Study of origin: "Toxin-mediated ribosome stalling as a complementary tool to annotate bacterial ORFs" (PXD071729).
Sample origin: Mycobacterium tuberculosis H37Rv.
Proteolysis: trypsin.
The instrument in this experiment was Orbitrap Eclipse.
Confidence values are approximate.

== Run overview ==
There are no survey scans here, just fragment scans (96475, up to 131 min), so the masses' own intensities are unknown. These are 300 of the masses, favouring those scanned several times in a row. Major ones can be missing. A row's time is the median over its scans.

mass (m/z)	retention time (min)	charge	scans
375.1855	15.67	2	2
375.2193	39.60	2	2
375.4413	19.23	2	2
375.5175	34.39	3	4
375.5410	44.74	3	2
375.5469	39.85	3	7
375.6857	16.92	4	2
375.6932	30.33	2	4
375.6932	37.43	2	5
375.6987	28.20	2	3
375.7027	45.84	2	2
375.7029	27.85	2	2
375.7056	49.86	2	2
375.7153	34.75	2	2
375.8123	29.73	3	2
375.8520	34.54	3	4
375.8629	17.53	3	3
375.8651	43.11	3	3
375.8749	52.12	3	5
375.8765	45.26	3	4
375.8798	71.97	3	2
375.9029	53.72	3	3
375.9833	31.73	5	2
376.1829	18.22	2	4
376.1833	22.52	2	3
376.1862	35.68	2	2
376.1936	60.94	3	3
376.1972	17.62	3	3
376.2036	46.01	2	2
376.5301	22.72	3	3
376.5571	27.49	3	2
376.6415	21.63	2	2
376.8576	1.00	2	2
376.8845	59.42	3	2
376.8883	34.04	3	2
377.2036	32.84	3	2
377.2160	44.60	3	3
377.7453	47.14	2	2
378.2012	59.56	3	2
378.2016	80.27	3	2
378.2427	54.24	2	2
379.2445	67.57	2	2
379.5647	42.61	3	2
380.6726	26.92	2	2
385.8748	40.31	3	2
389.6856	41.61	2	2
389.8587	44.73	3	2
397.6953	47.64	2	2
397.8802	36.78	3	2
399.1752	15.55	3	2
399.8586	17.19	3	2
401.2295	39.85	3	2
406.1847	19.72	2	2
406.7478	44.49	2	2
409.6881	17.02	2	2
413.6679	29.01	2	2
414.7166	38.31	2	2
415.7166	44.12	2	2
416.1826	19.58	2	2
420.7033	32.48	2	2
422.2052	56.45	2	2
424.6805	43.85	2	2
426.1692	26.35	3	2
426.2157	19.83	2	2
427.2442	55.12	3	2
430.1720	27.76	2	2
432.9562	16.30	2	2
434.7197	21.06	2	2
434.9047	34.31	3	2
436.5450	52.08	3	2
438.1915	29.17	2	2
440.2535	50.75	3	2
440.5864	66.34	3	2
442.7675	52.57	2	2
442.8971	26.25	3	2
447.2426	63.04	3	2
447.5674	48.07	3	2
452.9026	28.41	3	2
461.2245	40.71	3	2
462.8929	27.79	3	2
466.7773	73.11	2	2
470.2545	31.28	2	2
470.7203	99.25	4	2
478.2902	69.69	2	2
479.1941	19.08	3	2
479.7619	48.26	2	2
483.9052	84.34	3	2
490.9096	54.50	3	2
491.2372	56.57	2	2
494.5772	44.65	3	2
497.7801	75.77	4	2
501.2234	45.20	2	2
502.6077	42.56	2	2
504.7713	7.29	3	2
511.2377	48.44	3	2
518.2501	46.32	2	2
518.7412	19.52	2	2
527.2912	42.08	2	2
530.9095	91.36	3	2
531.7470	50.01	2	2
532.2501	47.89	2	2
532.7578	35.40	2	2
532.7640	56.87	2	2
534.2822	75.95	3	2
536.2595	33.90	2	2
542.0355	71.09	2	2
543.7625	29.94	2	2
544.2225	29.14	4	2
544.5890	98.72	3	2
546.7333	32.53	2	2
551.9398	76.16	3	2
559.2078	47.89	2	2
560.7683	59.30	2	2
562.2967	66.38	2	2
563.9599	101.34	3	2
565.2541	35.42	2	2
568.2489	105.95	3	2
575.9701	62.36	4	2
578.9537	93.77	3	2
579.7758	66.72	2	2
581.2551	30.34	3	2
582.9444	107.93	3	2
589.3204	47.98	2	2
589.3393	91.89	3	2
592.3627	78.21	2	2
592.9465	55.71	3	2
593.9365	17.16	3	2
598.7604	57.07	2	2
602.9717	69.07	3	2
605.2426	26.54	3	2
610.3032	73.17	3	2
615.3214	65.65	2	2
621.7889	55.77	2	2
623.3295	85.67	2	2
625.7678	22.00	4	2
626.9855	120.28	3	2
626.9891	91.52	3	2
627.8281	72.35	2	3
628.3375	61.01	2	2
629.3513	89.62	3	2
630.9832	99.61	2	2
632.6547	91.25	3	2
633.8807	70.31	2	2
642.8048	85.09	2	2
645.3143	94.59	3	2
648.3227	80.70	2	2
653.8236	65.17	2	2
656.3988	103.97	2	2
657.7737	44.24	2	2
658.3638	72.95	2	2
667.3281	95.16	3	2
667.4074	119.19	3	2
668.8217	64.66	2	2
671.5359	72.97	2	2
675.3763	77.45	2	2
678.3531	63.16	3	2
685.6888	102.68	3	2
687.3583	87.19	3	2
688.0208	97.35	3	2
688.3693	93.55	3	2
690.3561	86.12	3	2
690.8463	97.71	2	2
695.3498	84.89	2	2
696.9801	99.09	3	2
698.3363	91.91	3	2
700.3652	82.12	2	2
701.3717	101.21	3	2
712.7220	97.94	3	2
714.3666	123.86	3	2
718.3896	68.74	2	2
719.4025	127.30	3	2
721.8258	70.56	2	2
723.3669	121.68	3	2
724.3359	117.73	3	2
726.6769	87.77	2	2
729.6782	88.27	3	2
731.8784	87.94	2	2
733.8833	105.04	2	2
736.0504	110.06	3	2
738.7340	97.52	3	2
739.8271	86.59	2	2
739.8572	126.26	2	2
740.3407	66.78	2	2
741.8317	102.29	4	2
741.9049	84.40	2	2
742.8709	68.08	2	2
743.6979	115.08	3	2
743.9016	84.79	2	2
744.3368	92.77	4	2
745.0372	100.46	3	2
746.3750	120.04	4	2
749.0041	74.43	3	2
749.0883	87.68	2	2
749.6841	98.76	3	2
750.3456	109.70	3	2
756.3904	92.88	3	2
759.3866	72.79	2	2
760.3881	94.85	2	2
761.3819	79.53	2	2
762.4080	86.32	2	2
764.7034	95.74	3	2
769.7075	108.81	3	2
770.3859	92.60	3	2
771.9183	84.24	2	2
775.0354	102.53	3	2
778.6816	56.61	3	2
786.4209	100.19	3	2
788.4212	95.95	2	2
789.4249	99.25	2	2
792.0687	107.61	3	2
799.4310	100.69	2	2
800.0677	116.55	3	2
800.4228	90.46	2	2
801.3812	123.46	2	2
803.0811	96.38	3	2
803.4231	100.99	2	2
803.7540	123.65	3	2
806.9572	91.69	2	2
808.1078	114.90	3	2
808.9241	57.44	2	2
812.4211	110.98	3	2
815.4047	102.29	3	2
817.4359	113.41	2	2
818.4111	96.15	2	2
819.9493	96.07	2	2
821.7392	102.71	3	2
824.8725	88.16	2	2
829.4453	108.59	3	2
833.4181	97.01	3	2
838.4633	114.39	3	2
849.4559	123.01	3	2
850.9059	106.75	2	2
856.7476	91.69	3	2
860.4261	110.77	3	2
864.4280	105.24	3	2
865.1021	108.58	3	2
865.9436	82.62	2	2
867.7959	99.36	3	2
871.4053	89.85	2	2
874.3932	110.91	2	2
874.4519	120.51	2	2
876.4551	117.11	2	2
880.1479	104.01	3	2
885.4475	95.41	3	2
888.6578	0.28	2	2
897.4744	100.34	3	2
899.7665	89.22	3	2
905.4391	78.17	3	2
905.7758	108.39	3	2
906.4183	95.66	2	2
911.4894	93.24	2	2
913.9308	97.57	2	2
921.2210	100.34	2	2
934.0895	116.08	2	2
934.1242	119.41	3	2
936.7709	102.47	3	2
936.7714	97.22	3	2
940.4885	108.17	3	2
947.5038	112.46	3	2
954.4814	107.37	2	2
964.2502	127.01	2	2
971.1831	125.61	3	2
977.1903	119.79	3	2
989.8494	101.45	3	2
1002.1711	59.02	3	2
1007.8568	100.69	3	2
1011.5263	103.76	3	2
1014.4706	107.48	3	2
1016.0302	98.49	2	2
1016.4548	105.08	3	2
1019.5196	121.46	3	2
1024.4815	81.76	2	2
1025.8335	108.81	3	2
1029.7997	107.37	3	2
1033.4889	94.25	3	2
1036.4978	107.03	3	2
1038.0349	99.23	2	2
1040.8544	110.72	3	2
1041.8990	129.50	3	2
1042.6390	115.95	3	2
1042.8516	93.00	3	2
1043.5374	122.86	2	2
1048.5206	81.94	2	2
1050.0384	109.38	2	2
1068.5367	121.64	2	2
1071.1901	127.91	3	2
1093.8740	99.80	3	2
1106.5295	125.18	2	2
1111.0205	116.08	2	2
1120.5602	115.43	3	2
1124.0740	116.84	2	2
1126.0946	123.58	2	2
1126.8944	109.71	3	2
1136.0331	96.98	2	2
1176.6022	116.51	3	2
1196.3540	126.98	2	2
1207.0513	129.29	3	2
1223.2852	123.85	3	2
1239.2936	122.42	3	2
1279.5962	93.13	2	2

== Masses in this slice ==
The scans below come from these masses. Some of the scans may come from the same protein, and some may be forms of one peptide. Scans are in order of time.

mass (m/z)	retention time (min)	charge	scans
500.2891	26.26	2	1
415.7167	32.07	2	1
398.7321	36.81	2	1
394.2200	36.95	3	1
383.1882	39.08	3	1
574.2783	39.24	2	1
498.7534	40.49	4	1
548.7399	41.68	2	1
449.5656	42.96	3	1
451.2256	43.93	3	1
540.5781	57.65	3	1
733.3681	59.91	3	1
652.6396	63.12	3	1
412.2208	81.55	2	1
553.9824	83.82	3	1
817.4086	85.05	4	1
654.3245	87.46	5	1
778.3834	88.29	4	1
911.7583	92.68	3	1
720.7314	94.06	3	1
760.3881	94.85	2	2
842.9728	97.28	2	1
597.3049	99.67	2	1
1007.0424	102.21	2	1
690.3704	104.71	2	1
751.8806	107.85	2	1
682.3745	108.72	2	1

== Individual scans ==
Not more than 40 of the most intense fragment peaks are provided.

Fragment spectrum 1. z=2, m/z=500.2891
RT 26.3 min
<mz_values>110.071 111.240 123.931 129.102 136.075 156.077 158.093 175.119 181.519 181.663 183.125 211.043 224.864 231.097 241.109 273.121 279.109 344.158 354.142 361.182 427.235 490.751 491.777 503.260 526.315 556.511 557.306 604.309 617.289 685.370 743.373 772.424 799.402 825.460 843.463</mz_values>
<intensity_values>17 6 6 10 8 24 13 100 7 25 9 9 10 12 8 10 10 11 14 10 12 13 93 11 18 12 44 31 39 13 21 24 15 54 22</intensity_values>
Assignments: 158.093 [y1-NH3]; 175.119 [y1]; 273.121 [y2-NH3]; 344.158 [y3-NH3]; 361.182 [y3]; 427.235 [b4]; 491.777 [prec-NH3++]; 526.315 [b5]; 772.424 [y7]; 825.460 [b8]; 843.463 [y8]
Suggested sequence: RAAQVIADR - 99%
From: Purine nucleoside phosphorylase (punA, P9WP01)

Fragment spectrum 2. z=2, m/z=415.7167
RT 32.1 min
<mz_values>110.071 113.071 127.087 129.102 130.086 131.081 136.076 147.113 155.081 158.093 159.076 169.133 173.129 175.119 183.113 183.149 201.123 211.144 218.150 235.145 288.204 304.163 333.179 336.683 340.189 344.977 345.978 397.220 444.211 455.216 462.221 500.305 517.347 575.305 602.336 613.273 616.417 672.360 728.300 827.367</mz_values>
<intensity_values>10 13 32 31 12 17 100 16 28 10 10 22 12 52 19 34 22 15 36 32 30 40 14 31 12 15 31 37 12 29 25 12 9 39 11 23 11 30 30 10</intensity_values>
Assignments: 129.102 [y1-H2O]; 130.086 [y1-NH3]; 131.081 [a2]; 147.113 [y1]; 159.076 [b2]; 201.123 [y2-NH3]; 218.150 [y2]; 333.179 [y3]; 336.683 [y6++]; 340.189 [internal PLE]; 444.211 [y4-H2O]; 455.216 [internal PLED]; 462.221 [y4]; 575.305 [y5]; 613.273 [b6]; 672.360 [y6]
Suggested sequence: GTPLEDAK - 99%
From: Siderophore exporter MmpL4 (mmpL4, P9WJV3)

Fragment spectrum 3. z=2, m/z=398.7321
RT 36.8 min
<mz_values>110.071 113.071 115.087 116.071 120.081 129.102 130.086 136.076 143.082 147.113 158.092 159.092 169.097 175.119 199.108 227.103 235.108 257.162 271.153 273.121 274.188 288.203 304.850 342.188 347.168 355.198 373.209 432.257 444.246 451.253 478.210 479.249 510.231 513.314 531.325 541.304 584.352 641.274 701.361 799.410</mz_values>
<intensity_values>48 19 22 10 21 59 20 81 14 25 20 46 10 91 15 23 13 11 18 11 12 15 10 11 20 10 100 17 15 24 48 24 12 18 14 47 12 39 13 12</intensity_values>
Assignments: 115.087 [a2]; 129.102 [y1-H2O]; 130.086 [y1-NH3]; 143.082 [b2]; 147.113 [y1]; 271.153 [y5++]; 355.198 [y3-H2O]; 373.209 [y3]; 444.246 [y4]; 541.304 [y5]
Suggested sequence: AALPAPEK - 99%
From: Conserved protein (Rv0163, O07408)

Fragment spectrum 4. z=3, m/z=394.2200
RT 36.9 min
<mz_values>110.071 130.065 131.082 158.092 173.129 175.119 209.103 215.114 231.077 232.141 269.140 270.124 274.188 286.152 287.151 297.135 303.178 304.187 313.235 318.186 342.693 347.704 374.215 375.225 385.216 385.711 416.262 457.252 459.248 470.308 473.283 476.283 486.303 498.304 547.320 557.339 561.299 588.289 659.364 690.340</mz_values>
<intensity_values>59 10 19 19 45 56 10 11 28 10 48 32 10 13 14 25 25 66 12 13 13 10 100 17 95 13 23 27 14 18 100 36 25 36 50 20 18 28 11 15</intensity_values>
Assignments: 110.071 [imm H]; 131.082 [a2]; 158.092 [y1-NH3]; 175.119 [y1]; 347.704 [y6++]; 374.215 [y7-H2O++]; 486.303 [y4]; 547.320 [y11++]; 557.339 [y5]
Suggested sequence: SAVTGAHAPLTR - 90%
From: Possible conserved transmembrane protein (Rv3694c, O69662)

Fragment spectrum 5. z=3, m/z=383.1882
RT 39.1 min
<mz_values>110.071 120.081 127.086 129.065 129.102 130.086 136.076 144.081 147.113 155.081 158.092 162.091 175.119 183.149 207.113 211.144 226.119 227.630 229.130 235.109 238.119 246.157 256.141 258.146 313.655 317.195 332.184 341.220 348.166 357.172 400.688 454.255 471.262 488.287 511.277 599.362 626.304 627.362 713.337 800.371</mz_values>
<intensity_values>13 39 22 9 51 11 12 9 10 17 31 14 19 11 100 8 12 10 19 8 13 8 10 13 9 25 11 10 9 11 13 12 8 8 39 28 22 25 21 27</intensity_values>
Assignments: 110.071 [imm H]; 120.081 [imm F]; 158.092 [y1-NH3]; 175.119 [y1]; 207.113 [a2]; 227.630 [y4++]; 229.130 [y2-NH3]; 235.109 [b2]; 246.157 [y2]; 256.141 [y5++]; 313.655 [y6++]; 317.195 [y3]; 348.166 [y7-H2O++]; 357.172 [y7++]; 400.688 [y8++]; 454.255 [y4]; 511.277 [y5]; 626.304 [y6]; 713.337 [y7]; 800.371 [y8]
Suggested sequence: SFLSSDGHAAR - 99%
From: Siderophore exporter MmpL4 (mmpL4, P9WJV3)

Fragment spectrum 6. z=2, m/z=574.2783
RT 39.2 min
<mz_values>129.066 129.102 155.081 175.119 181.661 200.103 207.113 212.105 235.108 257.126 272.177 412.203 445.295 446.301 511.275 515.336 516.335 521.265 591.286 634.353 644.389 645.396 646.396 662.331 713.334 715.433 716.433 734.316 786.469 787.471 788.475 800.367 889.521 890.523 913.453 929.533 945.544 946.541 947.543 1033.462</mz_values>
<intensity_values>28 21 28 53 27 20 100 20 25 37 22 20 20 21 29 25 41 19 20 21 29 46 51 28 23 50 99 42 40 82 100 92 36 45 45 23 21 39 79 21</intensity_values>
Same neutral mass as scan 5, in a different charge state and at about the same time. Shared peaks include that scan's b2, y1, y5, y7 and y8.
Assignments: 175.119 [y1]; 207.113 [a2]; 235.108 [b2]; 511.275 [y5]; 713.334 [y7]; 800.367 [y8]; 913.453 [y9]
Suggested sequence: SFLSSDGHAAR - 99%
From: Siderophore exporter MmpL4 (mmpL4, P9WJV3)

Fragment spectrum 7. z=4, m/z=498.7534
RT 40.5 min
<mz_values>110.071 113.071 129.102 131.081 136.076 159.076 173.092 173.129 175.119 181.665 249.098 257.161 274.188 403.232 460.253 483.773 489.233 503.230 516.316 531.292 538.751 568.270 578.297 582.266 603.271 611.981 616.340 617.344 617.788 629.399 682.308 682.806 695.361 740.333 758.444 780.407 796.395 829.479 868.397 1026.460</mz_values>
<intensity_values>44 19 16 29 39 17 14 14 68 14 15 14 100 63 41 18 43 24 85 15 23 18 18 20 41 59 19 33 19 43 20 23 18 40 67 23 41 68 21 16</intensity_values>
Assignments: 110.071 [imm H]; 131.081 [a2]; 159.076 [b2]; 175.119 [y1]; 257.161 [y2-NH3]; 274.188 [y2]; 403.232 [y3]; 483.773 [y8++]; 516.316 [y4]; 578.297 [y14+++]; 582.266 [b10++]; 611.981 [y15+++]; 617.788 [b11++]; 629.399 [y5]; 682.308 [b12++]; 682.806 [b12++ iso1]; 758.444 [y6]; 829.479 [y7]; 1026.460 [b9]
Suggested sequence: GTTTERHDQHAEIIEVR - 99%
From: Uncharacterized protein Rv2302 (Rv2302, P9WLD5)

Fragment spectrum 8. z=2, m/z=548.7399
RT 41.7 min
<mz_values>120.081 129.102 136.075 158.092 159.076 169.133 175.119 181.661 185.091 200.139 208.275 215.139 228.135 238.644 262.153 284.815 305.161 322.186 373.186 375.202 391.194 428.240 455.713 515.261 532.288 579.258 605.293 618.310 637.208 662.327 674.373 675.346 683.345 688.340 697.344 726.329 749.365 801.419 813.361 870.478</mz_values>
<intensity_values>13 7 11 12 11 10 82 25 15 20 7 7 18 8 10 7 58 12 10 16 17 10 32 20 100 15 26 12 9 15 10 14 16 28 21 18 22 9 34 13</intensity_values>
Assignments: 120.081 [imm F]; 158.092 [y1-NH3]; 159.076 [a2]; 175.119 [y1]; 455.713 [y8++]; 515.261 [y5-CH4SO]; 579.258 [y5]; 662.327 [y6-CH4SO]; 726.329 [y6]; 749.365 [y7-CH4SO]; 813.361 [y7]
Suggested sequence: DAPSFEAM[Oxidation]GR - 99%
From: Siderophore exporter MmpL4 (mmpL4, P9WJV3)

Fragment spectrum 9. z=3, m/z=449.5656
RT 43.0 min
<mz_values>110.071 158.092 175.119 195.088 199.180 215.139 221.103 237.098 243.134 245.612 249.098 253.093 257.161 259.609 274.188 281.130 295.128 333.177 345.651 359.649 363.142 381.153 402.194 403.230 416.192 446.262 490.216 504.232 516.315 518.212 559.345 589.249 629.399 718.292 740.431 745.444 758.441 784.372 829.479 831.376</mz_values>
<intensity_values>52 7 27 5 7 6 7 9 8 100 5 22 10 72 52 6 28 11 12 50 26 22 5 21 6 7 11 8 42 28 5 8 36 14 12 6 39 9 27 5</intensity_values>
Relative to scan 7, this peptide measures about 645.31 Da lighter. Shared peaks include scan 7's y1, y2, y3, y4, y5, y6 and y7. Moved by the same mass, divided by the ion's charge: scan 7's b9 to 381.153 (b3 here), b10++ to 259.609 (b4++ here), b11++ to 295.128 (b5++ here), b12++ to 359.649 (b6++ here).
Assignments: 110.071 [imm H]; 158.092 [y1-NH3]; 175.119 [y1]; 215.139 [internal EI-CO]; 243.134 [internal EI]; 253.093 [b2]; 257.161 [y2-NH3]; 259.609 [b4++]; 274.188 [y2]; 295.128 [b5++]; 359.649 [b6++]; 363.142 [b3-H2O]; 381.153 [b3]; 403.230 [y3]; 416.192 [b7++]; 490.216 [a4]; 516.315 [y4]; 518.212 [b4]; 589.249 [b5]; 629.399 [y5]; 718.292 [b6]; 740.431 [y6-H2O]; 758.441 [y6]; 829.479 [y7]; 831.376 [b7]
Suggested sequence: HDQHAEIIEVR - 99%
From: Uncharacterized protein Rv2302 (Rv2302, P9WLD5)
Probably co-isolated: GHTHAPSVLIGEK, 3+, precursor 449.25. Ions: 195.088 [b2]; 333.177 [y3]; 446.262 [y4]; 504.232 [b5]; 559.345 [y5]; 745.444 [y7]

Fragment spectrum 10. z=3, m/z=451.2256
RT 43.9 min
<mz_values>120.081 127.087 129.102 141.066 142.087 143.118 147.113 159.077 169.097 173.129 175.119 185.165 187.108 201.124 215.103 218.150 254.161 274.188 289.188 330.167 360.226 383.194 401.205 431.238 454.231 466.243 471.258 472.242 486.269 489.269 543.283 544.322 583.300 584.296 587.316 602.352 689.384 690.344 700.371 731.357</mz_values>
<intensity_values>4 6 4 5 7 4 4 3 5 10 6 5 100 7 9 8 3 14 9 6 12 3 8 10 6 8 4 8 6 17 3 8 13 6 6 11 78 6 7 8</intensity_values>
Assignments: 159.077 [a2]; 175.119 [y1]; 471.258 [y4-NH3]; 583.300 [y10++]; 700.371 [y6]; 731.357 [b7-H2O]
Suggested sequence: ADPRPDPDELAR - 90%
From: Purine nucleoside phosphorylase (punA, P9WP01)

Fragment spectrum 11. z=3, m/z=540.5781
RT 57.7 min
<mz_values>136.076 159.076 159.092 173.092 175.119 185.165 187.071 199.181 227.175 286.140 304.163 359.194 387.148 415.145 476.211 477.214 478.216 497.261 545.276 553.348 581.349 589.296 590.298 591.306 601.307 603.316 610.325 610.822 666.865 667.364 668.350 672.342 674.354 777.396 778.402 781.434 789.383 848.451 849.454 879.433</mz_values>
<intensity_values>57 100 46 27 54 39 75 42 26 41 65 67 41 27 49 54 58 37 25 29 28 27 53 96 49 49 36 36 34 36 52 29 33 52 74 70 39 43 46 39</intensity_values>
Assignments: 175.119 [y1]; 601.307 [y5]; 672.342 [y6]
Suggested sequence: MHSLMAEM[Oxidation]ASTTHR with an M+1 precursor - 25% / M[Oxidation]HSLMAEMASTTHR with an M+1 precursor - 20% / MHSLM[Oxidation]AEMASTTHR with an M+1 precursor - 10%
From: Siderophore exporter MmpL4 (mmpL4, P9WJV3), if the peptide is right

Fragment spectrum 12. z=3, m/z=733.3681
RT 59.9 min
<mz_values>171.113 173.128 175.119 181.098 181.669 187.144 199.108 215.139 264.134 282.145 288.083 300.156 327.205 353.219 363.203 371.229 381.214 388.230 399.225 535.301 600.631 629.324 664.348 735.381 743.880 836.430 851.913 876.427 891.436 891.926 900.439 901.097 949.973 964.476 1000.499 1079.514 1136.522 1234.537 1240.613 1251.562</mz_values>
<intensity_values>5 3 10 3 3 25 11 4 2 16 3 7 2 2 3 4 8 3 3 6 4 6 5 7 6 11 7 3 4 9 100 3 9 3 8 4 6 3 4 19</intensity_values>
Assignments: 171.113 [a2]; 175.119 [y1]; 181.098 [b2-H2O]; 199.108 [b2]; 282.145 [b3-H2O]; 300.156 [b3]; 371.229 [a4]; 381.214 [b4-H2O]; 399.225 [b4]; 629.324 [y12++]; 743.880 [y14++]; 851.913 [y16++]; 876.427 [y8]; 891.436 [y17-H2O++]; 891.926 [y17-NH3++]; 900.439 [y17++]; 949.973 [y18++]; 1000.499 [y19++]; 1240.613 [y12-NH3]
Suggested sequence: TPTVPSETQPAGRPLAMSSDR - 90%
From: Siderophore exporter MmpL4 (mmpL4, P9WJV3)
Probably co-isolated: TLDGDQTAEFGGVR, 2+, precursor 733.35. Ions: 215.139 [b2]; 388.230 [y4]; 535.301 [y5]; 735.381 [y7]; 836.430 [y8]; 1079.514 [y10]; 1251.562 [y12]

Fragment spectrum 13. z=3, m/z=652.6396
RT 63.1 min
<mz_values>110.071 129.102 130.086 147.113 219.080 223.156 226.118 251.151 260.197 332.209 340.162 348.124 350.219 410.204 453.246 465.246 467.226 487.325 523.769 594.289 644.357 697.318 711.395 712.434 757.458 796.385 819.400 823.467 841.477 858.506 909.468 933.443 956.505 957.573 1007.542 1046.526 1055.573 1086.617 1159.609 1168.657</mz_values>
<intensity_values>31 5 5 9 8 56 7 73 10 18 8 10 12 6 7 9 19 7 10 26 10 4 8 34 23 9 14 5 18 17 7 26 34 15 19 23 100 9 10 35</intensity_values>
Assignments: 110.071 [imm H]; 796.385 [b16-H2O++]
Suggested sequence: AYVTGPSALAADMHHSGDR - 50% / YAGWSSC[Carbamidomethyl]FRREAGSHGK - 15%
From: Siderophore exporter MmpL4 (mmpL4, P9WJV3), if the peptide is right
Probably co-isolated: HLVDEPQNLIK, 2+, precursor 653.36. Ions: 147.113 [y1]; 251.151 [b2]; 260.197 [y2]; 350.219 [b3]; 465.246 [b4]; 487.325 [y4]; 594.289 [b5]; 712.434 [y6]; 819.400 [b7]; 841.477 [y7]; 933.443 [b8]; 956.505 [y8]; 1046.526 [b9]; 1055.573 [y9]; 1159.609 [b10]; 1168.657 [y10]

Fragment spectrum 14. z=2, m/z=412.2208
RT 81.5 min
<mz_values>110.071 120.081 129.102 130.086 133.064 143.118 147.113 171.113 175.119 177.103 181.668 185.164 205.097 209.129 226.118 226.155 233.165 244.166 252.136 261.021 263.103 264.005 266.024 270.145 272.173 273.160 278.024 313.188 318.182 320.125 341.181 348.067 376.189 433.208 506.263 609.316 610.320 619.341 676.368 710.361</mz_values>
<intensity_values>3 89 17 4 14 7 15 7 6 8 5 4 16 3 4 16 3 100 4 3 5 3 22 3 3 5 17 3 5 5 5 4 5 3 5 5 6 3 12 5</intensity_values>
Assignments: 120.081 [imm F]; 129.102 [y1-H2O]; 130.086 [y1-NH3]; 143.118 [internal GL-CO]; 147.113 [y1]; 171.113 [internal GL]; 177.103 [a2]; 205.097 [b2]; 226.155 [y2-H2O]; 244.166 [y2]; 263.103 [internal FD]; 318.182 [b3]; 341.181 [y3-H2O]; 376.189 [internal LFD]; 433.208 [internal GLFD]; 506.263 [y4]; 619.341 [y5]; 676.368 [y6]
Suggested sequence: FGLFDPK - 99%
From: Siderophore exporter MmpL4 (mmpL4, P9WJV3) (or a close relative)

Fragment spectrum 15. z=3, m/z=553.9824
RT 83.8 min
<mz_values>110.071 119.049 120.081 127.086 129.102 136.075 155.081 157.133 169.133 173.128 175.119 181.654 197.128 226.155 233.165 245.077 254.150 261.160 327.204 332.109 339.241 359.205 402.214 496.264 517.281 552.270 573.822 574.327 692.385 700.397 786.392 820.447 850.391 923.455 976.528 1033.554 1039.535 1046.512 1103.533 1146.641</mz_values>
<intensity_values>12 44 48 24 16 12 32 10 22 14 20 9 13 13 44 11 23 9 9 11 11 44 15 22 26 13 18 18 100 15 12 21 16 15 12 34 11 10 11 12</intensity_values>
Assignments: 110.071 [imm H]; 120.081 [imm F]; 127.086 [internal GP-CO]; 155.081 [internal GP]; 169.133 [internal PV-CO]; 175.119 [y1]; 197.128 [internal PV]; 233.165 [a2]; 254.150 [internal GPV]; 261.160 [b2]; 327.204 [internal VLGG]; 359.205 [y3]; 402.214 [y7-NH3++]; 496.264 [y4]; 517.281 [y10++]; 573.822 [y11++]; 574.327 [y11++ iso1]; 692.385 [y6]; 700.397 [y14++]; 820.447 [y7]; 976.528 [y9]; 1033.554 [y10]; 1146.641 [y11]
Suggested sequence: FLGPVLGGVQPVHPSR - 99%
From: Glutamate racemase (murI, P9WPW9)

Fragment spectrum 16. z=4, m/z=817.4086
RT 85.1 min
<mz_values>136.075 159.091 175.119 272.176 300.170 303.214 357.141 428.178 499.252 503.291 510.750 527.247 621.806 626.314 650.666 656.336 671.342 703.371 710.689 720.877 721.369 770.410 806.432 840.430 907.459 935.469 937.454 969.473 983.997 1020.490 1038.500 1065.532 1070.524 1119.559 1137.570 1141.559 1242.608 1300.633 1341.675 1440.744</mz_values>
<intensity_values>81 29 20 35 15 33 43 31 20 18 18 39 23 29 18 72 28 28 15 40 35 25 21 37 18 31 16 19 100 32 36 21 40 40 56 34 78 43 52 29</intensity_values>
Assignments: 136.075 [imm Y]; 159.091 [imm W]; 175.119 [y1]; 272.176 [a2]; 300.170 [b2]; 303.214 [y2]; 357.141 [internal PGSD]; 428.178 [internal PGSDA]; 503.291 [y4]; 510.750 [b9-H2O++]; 527.247 [y9-NH3++]; 621.806 [y11++]; 656.336 [y19+++]; 671.342 [y12++]; 703.371 [y6]; 710.689 [y20+++]; 720.877 [y13++]; 770.410 [y14++]; 840.430 [y7]; 935.469 [y18++]; 937.454 [b8]; 969.473 [y8]; 983.997 [y19++]; 1020.490 [b9-H2O]; 1038.500 [b9]; 1065.532 [y20++]; 1070.524 [y9]; 1119.559 [b10-H2O]; 1137.570 [b10]; 1141.559 [y10]; 1242.608 [y11]; 1300.633 [b11]; 1341.675 [y12]; 1440.744 [y13]
Suggested sequence: WLVNGHETTVYPGSDAVVVTATEHAEAEKR - 99%
From: Uncharacterized protein Rv2302 (Rv2302, P9WLD5)

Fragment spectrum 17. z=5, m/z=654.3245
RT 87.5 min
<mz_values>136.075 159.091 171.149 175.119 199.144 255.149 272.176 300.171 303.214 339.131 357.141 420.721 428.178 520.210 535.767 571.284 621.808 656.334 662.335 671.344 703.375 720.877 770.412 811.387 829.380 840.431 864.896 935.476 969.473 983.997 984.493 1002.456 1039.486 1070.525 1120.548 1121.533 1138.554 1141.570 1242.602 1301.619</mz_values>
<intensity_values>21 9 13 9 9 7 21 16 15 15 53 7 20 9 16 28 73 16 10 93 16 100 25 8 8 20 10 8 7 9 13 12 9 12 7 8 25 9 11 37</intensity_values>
Compared with scan 16, the neutral mass is about 0.98 Da heavier. Shared peaks include that scan's y11, y11++, y12++, y13++, y14++, y18++, y19++ and y19+++. Moved by the same mass: that scan's b9 to 1039.486, b10 to 1138.554, b11 to 1301.619.
Assignments: 136.075 [imm Y]; 159.091 [imm W]; 171.149 [internal VV-CO]; 175.119 [y1]; 199.144 [internal VV]; 272.176 [a2]; 300.171 [b2]; 303.214 [y2]; 357.141 [internal PGSD]; 420.721 [y7++]; 428.178 [internal PGSDA]; 535.767 [y9++]; 571.284 [b5]; 621.808 [y11++]; 656.334 [y19+++]; 662.335 [y12-H2O++]; 671.344 [y12++]; 703.375 [y6]; 720.877 [y13++]; 770.412 [y14++]; 829.380 [b15++]; 840.431 [y7]; 864.896 [b16++]; 935.476 [y18++]; 969.473 [y8]; 983.997 [y19++]; 984.493 [y19++ iso1]; 1039.486 [b9]; 1070.525 [y9]; 1120.548 [b10-H2O]; 1121.533 [b10-NH3]; 1138.554 [b10]; 1141.570 [y10]; 1242.602 [y11]; 1301.619 [b11]
Suggested sequence: WLVN[Deamidated]GHETTVYPGSDAVVVTATEHAEAEKR - 60%
From: Uncharacterized protein Rv2302 (Rv2302, P9WLD5), if the peptide is right

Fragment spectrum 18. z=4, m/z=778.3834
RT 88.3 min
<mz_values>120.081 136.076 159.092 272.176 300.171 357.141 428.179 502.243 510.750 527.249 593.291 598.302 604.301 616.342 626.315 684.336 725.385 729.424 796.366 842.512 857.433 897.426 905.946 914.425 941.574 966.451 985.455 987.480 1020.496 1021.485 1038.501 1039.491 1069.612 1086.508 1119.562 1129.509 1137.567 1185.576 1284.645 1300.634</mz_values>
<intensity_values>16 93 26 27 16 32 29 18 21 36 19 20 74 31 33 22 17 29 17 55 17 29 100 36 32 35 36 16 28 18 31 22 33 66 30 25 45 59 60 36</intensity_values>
Against scan 16, this peptide measures about 156.10 Da lighter. The peaks in common include scan 16's b2, b9, b10 and b11. Moved by the same mass: scan 16's y7 to 684.336 (y6 here), y9 to 914.425 (y8 here), y10 to 985.455 (y9 here), y11 to 1086.508 (y10 here), y12 to 1185.576 (y11 here).
Assignments: 136.076 [imm Y]; 159.092 [imm W]; 272.176 [a2]; 300.171 [b2]; 357.141 [internal PGSD]; 428.179 [internal PGSDA]; 510.750 [b9-H2O++]; 527.249 [internal PGSDAV]; 593.291 [y11++]; 604.301 [y18+++]; 684.336 [y6]; 897.426 [y18-NH3++]; 905.946 [y18++]; 914.425 [y8]; 985.455 [y9]; 987.480 [y19++]; 1020.496 [b9-H2O]; 1021.485 [b9-NH3]; 1038.501 [b9]; 1086.508 [y10]; 1119.562 [b10-H2O]; 1137.567 [b10]; 1185.576 [y11]; 1284.645 [y12]; 1300.634 [b11]
Suggested sequence: WLVNGHETTVYPGSDAVVVTATEHAEAEK - 90%
From: Uncharacterized protein Rv2302 (Rv2302, P9WLD5)
Probably co-isolated: LGTSQQVLIEGLAAR, 2+, precursor 778.45. Ions: 616.342 [y6]; 729.424 [y7]; 842.512 [y8]; 941.574 [y9]

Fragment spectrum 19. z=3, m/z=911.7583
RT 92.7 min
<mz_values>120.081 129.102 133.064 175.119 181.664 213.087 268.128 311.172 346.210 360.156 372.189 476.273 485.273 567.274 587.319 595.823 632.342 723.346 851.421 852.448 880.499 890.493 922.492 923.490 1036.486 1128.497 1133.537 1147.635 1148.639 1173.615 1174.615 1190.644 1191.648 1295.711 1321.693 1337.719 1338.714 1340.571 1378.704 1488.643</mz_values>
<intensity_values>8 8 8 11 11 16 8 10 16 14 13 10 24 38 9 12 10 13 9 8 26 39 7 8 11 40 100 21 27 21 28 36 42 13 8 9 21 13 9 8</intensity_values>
Assignments: 120.081 [imm F]; 175.119 [y1]; 360.156 [b6-H2O++]; 567.274 [y11++]; 723.346 [y7]; 851.421 [y16-NH3++]; 1036.486 [y10]; 1128.497 [b9]; 1133.537 [y11]; 1340.571 [b11]
Suggested sequence: TSYNDRDYLPDFIPANQGYAAADR - 90%
From: Siderophore exporter MmpL4 (mmpL4, P9WJV3)

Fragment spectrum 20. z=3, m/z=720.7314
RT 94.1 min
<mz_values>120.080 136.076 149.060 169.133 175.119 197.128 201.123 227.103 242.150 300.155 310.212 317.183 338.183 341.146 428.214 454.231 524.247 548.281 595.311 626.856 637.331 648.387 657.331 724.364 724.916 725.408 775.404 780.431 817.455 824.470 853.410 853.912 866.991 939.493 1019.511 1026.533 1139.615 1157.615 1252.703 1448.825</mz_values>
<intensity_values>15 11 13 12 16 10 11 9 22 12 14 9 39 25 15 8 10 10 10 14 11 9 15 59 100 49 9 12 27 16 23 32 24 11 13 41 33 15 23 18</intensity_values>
Assignments: 169.133 [internal PV-CO]; 175.119 [y1]; 197.128 [internal PV]; 201.123 [internal IS]; 242.150 [internal LQ]; 300.155 [b3]; 310.212 [internal PVL]; 428.214 [b4]; 626.856 [y11++]; 724.916 [y13++]; 780.431 [y14-NH3++]; 817.455 [y15++]; 824.470 [y7]; 866.991 [y16++]; 939.493 [y8]; 1026.533 [y9]; 1139.615 [y10]; 1252.703 [y11]; 1448.825 [y13]
Suggested sequence: ADLQVGQPVLISDHLNLTAR - 99%
From: Purine nucleoside phosphorylase (punA, P9WP01)

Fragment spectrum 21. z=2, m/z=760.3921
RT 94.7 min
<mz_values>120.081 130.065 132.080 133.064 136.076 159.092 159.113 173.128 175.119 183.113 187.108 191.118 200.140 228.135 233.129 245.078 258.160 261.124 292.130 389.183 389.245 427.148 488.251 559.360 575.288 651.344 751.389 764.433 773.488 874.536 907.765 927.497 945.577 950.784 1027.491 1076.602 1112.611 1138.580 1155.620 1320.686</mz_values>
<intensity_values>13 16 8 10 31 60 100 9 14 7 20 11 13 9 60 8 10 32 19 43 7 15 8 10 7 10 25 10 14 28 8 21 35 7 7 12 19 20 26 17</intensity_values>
Assignments: 175.119 [y1]; 258.160 [y2-H2O]; 389.245 [y3]; 427.148 [b4-NH3]; 559.360 [y5]; 751.389 [prec-H2O++]; 773.488 [y7]; 874.536 [y8]; 945.577 [y9]; 1076.602 [y10]; 1320.686 [y12]
Suggested sequence: QADEMATTIAVLTR - 99%
From: Siderophore exporter MmpL4 (mmpL4, P9WJV3)

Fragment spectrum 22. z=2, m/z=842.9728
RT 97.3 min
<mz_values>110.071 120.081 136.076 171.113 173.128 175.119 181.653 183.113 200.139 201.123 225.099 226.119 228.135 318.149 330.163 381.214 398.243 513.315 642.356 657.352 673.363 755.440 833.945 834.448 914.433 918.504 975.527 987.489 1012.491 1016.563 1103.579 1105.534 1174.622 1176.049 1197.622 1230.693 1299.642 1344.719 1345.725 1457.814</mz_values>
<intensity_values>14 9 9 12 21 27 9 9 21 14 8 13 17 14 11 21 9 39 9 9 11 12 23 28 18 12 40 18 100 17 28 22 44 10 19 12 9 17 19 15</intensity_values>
Assignments: 136.076 [imm Y]; 171.113 [internal LG]; 175.119 [y1]; 200.139 [a2]; 228.135 [b2]; 381.214 [b4-NH3]; 398.243 [b4]; 513.315 [y4]; 642.356 [y5]; 755.440 [y6]; 918.504 [y7]; 975.527 [y8]; 1103.579 [y9]; 1174.622 [y10]; 1344.719 [y12]; 1345.725 [y12 iso1]; 1457.814 [y13]
Suggested sequence: QVLGLAQGYLEPLQR - 99%
From: Glutamate racemase (murI, P9WPW9)
Probably co-isolated: SLELAGLSPADIDHVNAHGTATPIGDAAEANAIR, 4+, precursor 842.68. Ions: 201.123 [b2]; 330.163 [b3]; 673.363 [y6]; 987.489 [y10]; 1197.622 [y12]

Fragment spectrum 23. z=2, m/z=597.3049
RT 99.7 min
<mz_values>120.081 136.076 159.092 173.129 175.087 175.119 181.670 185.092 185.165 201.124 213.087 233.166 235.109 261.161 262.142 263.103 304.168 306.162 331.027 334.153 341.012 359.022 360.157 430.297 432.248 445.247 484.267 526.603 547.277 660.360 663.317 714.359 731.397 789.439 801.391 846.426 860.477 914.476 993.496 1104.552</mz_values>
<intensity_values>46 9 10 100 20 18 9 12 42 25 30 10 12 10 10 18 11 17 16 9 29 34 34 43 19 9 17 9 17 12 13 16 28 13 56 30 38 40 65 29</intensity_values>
Assignments: 120.081 [imm F]; 173.129 [a2]; 201.124 [b2]; 233.166 [internal IF-CO]; 235.109 [internal FD-CO]; 261.161 [internal IF]; 262.142 [y2]; 263.103 [internal FD]; 432.248 [y4]; 547.277 [y5]; 660.360 [y6]; 731.397 [y7]; 846.426 [y8]; 914.476 [b9-H2O]; 993.496 [y9]
Suggested sequence: SIFDALDGIDK - 99%
From: Siderophore exporter MmpL4 (mmpL4, P9WJV3)

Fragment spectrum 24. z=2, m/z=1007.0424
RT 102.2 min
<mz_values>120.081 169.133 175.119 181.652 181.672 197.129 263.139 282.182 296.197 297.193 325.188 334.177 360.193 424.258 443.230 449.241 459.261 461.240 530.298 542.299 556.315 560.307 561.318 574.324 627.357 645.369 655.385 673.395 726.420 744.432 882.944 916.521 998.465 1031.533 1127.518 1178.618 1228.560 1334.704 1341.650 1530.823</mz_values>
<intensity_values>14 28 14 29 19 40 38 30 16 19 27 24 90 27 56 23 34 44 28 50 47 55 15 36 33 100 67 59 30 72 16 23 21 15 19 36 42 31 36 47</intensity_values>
Assignments: 120.081 [imm F]; 175.119 [y1]; 282.182 [internal PLA]; 325.188 [internal APVG]; 655.385 [y7-H2O]; 673.395 [y7]; 916.521 [y10]; 1178.618 [y12]; 1334.704 [y14]; 1530.823 [y16]
Suggested sequence: NSPLAPVGVFDSGVGGLTVAR - 90%
From: Glutamate racemase (murI, P9WPW9)

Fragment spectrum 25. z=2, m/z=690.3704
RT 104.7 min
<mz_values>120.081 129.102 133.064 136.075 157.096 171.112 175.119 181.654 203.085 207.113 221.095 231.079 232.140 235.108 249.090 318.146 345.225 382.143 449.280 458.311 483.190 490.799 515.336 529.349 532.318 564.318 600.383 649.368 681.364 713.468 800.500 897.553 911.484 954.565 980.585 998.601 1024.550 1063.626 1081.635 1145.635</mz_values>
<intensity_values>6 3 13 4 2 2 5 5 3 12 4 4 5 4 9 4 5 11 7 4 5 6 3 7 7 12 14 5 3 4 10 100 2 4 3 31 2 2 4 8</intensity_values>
Assignments: 120.081 [imm F]; 171.112 [internal LG]; 175.119 [y1]; 207.113 [a2]; 221.095 [internal M[Oxidation]T-CO]; 231.079 [internal M[Oxidation]T-H2O]; 232.140 [y2]; 235.108 [b2]; 249.090 [internal M[Oxidation]T]; 318.146 [b3-CH4SO]; 345.225 [y3]; 382.143 [b3]; 449.280 [y9++]; 458.311 [y4]; 483.190 [b4]; 490.799 [y10-H2O++]; 529.349 [y5]; 564.318 [y11-H2O++]; 600.383 [y6]; 681.364 [prec-H2O++]; 713.468 [y7]; 800.500 [y8]; 897.553 [y9]; 980.585 [y10-H2O]; 998.601 [y10]; 1081.635 [y11-CH4SO]; 1145.635 [y11]
Suggested sequence: SFM[Oxidation]TPSIAALLGR - 99%
From: Siderophore exporter MmpL4 (mmpL4, P9WJV3) (or a close relative)

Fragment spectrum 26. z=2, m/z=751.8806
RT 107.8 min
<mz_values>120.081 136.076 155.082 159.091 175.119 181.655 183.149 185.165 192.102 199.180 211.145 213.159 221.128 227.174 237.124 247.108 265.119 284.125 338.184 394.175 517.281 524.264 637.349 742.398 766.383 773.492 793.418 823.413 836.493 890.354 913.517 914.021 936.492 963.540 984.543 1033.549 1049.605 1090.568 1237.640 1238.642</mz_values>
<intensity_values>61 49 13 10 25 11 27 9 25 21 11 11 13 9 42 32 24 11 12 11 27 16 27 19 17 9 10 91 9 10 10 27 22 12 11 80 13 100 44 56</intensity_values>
Assignments: 120.081 [imm F]; 136.076 [imm Y]; 155.082 [internal GP]; 159.091 [imm W]; 175.119 [y1]; 183.149 [internal PI-CO]; 211.145 [internal PI]; 237.124 [a2]; 247.108 [b2-H2O]; 265.119 [b2]; 338.184 [y2]; 394.175 [b3-H2O]; 517.281 [y8++]; 524.264 [y3]; 637.349 [y4]; 766.383 [y5]; 823.413 [y6]; 936.492 [y7]; 1033.549 [y8]; 1090.568 [y9]; 1237.640 [y10]; 1238.642 [y10 iso1]
Suggested sequence: YTFGPIGELWYR with an M+1 precursor - 90%
From: Decaprenylphosphoryl-beta-D-ribose oxidase (dprE1, P9WJF1)

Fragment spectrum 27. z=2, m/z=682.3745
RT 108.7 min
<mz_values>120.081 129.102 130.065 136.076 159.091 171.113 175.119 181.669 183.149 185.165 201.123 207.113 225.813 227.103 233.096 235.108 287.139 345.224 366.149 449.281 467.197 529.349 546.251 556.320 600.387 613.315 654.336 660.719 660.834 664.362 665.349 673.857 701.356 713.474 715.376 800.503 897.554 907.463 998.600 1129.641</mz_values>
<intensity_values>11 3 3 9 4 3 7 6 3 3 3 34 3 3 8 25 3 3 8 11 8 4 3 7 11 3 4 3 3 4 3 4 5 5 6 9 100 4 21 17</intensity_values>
Against scan 25, this peptide measures about 15.99 Da lighter. The peaks in common include scan 25's y3, y5, y6, y7, y8, y9, y9++ and y10. Shifted by that mass: that scan's b3 to 366.149, b4 to 467.197, y11 to 1129.641.
Assignments: 120.081 [imm F]; 171.113 [internal LG]; 175.119 [y1]; 201.123 [internal SI]; 207.113 [a2]; 233.096 [internal MT]; 235.108 [b2]; 345.224 [y3]; 366.149 [b3]; 449.281 [y9++]; 467.197 [b4]; 529.349 [y5]; 556.320 [y11-H2O++]; 600.387 [y6]; 673.857 [prec-NH3++]; 713.474 [y7]; 800.503 [y8]; 897.554 [y9]; 998.600 [y10]; 1129.641 [y11]
Suggested sequence: SFMTPSIAALLGR - 99%
From: Siderophore exporter MmpL4 (mmpL4, P9WJV3) (or a close relative)

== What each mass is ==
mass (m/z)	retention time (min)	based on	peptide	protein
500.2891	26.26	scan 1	RAAQVIADR	punA
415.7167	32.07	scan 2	GTPLEDAK	mmpL4
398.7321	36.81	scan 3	AALPAPEK	Conserved protein (O07408)
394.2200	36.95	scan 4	SAVTGAHAPLTR	Possible conserved transmembrane protein (O69662)
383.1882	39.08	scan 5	SFLSSDGHAAR	mmpL4
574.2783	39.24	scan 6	SFLSSDGHAAR	mmpL4
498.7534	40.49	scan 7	GTTTERHDQHAEIIEVR	Rv2302
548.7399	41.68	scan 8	DAPSFEAM[Oxidation]GR	mmpL4
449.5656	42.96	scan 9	HDQHAEIIEVR	Rv2302
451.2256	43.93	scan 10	ADPRPDPDELAR	punA
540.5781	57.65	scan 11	MHSLMAEM[Oxidation]ASTTHR with an M+1 precursor (only a guess)	mmpL4, if the peptide is right
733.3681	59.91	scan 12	TPTVPSETQPAGRPLAMSSDR	mmpL4
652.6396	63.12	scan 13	AYVTGPSALAADMHHSGDR (only a guess)	mmpL4, if the peptide is right
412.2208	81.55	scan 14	FGLFDPK	mmpL4 (or a close relative)
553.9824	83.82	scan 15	FLGPVLGGVQPVHPSR	murI
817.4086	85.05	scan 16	WLVNGHETTVYPGSDAVVVTATEHAEAEKR	Rv2302
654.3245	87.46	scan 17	WLVN[Deamidated]GHETTVYPGSDAVVVTATEHAEAEKR (uncertain)	Rv2302, if the peptide is right
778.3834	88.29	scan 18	WLVNGHETTVYPGSDAVVVTATEHAEAEK	Rv2302
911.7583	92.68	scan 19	TSYNDRDYLPDFIPANQGYAAADR	mmpL4
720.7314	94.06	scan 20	ADLQVGQPVLISDHLNLTAR	punA
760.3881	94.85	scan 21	QADEMATTIAVLTR	mmpL4
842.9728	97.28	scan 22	QVLGLAQGYLEPLQR	murI
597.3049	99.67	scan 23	SIFDALDGIDK	mmpL4
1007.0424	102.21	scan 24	NSPLAPVGVFDSGVGGLTVAR	murI
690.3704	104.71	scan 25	SFM[Oxidation]TPSIAALLGR	mmpL4 (or a close relative)
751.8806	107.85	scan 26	YTFGPIGELWYR with an M+1 precursor	dprE1
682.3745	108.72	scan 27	SFMTPSIAALLGR	mmpL4 (or a close relative)

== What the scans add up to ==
- Scans 1, 10 and 20: 3 peptides of Purine nucleoside phosphorylase (punA, P9WP01). These scans cover residues 2-22 and 126-145 of its 268 residues.
- Scans 2, 5, 6, 8, 12, 14, 19, 21, 23, 25 and 27: 9 peptides of Siderophore exporter MmpL4 (mmpL4, P9WJV3). These scans cover residues 64-73, 360-366, 408-431, 520-533, 597-607, 702-712, 743-750, 918-930 and 945-965 of its 967 residues. 2 of the peptides could also come from a close relative. Scans 11 and 13 may belong here too.
- Scans 7, 9, 16 and 18: 4 peptides of Uncharacterized protein Rv2302 (Rv2302, P9WLD5). These scans cover residues 13-29 and 41-70 of its 80 residues. Scan 17 may belong here too.
- Scans 15, 22 and 24: 3 peptides of Glutamate racemase (murI, P9WPW9). These scans cover residues 2-22, 161-175 and 254-269 of its 271 residues.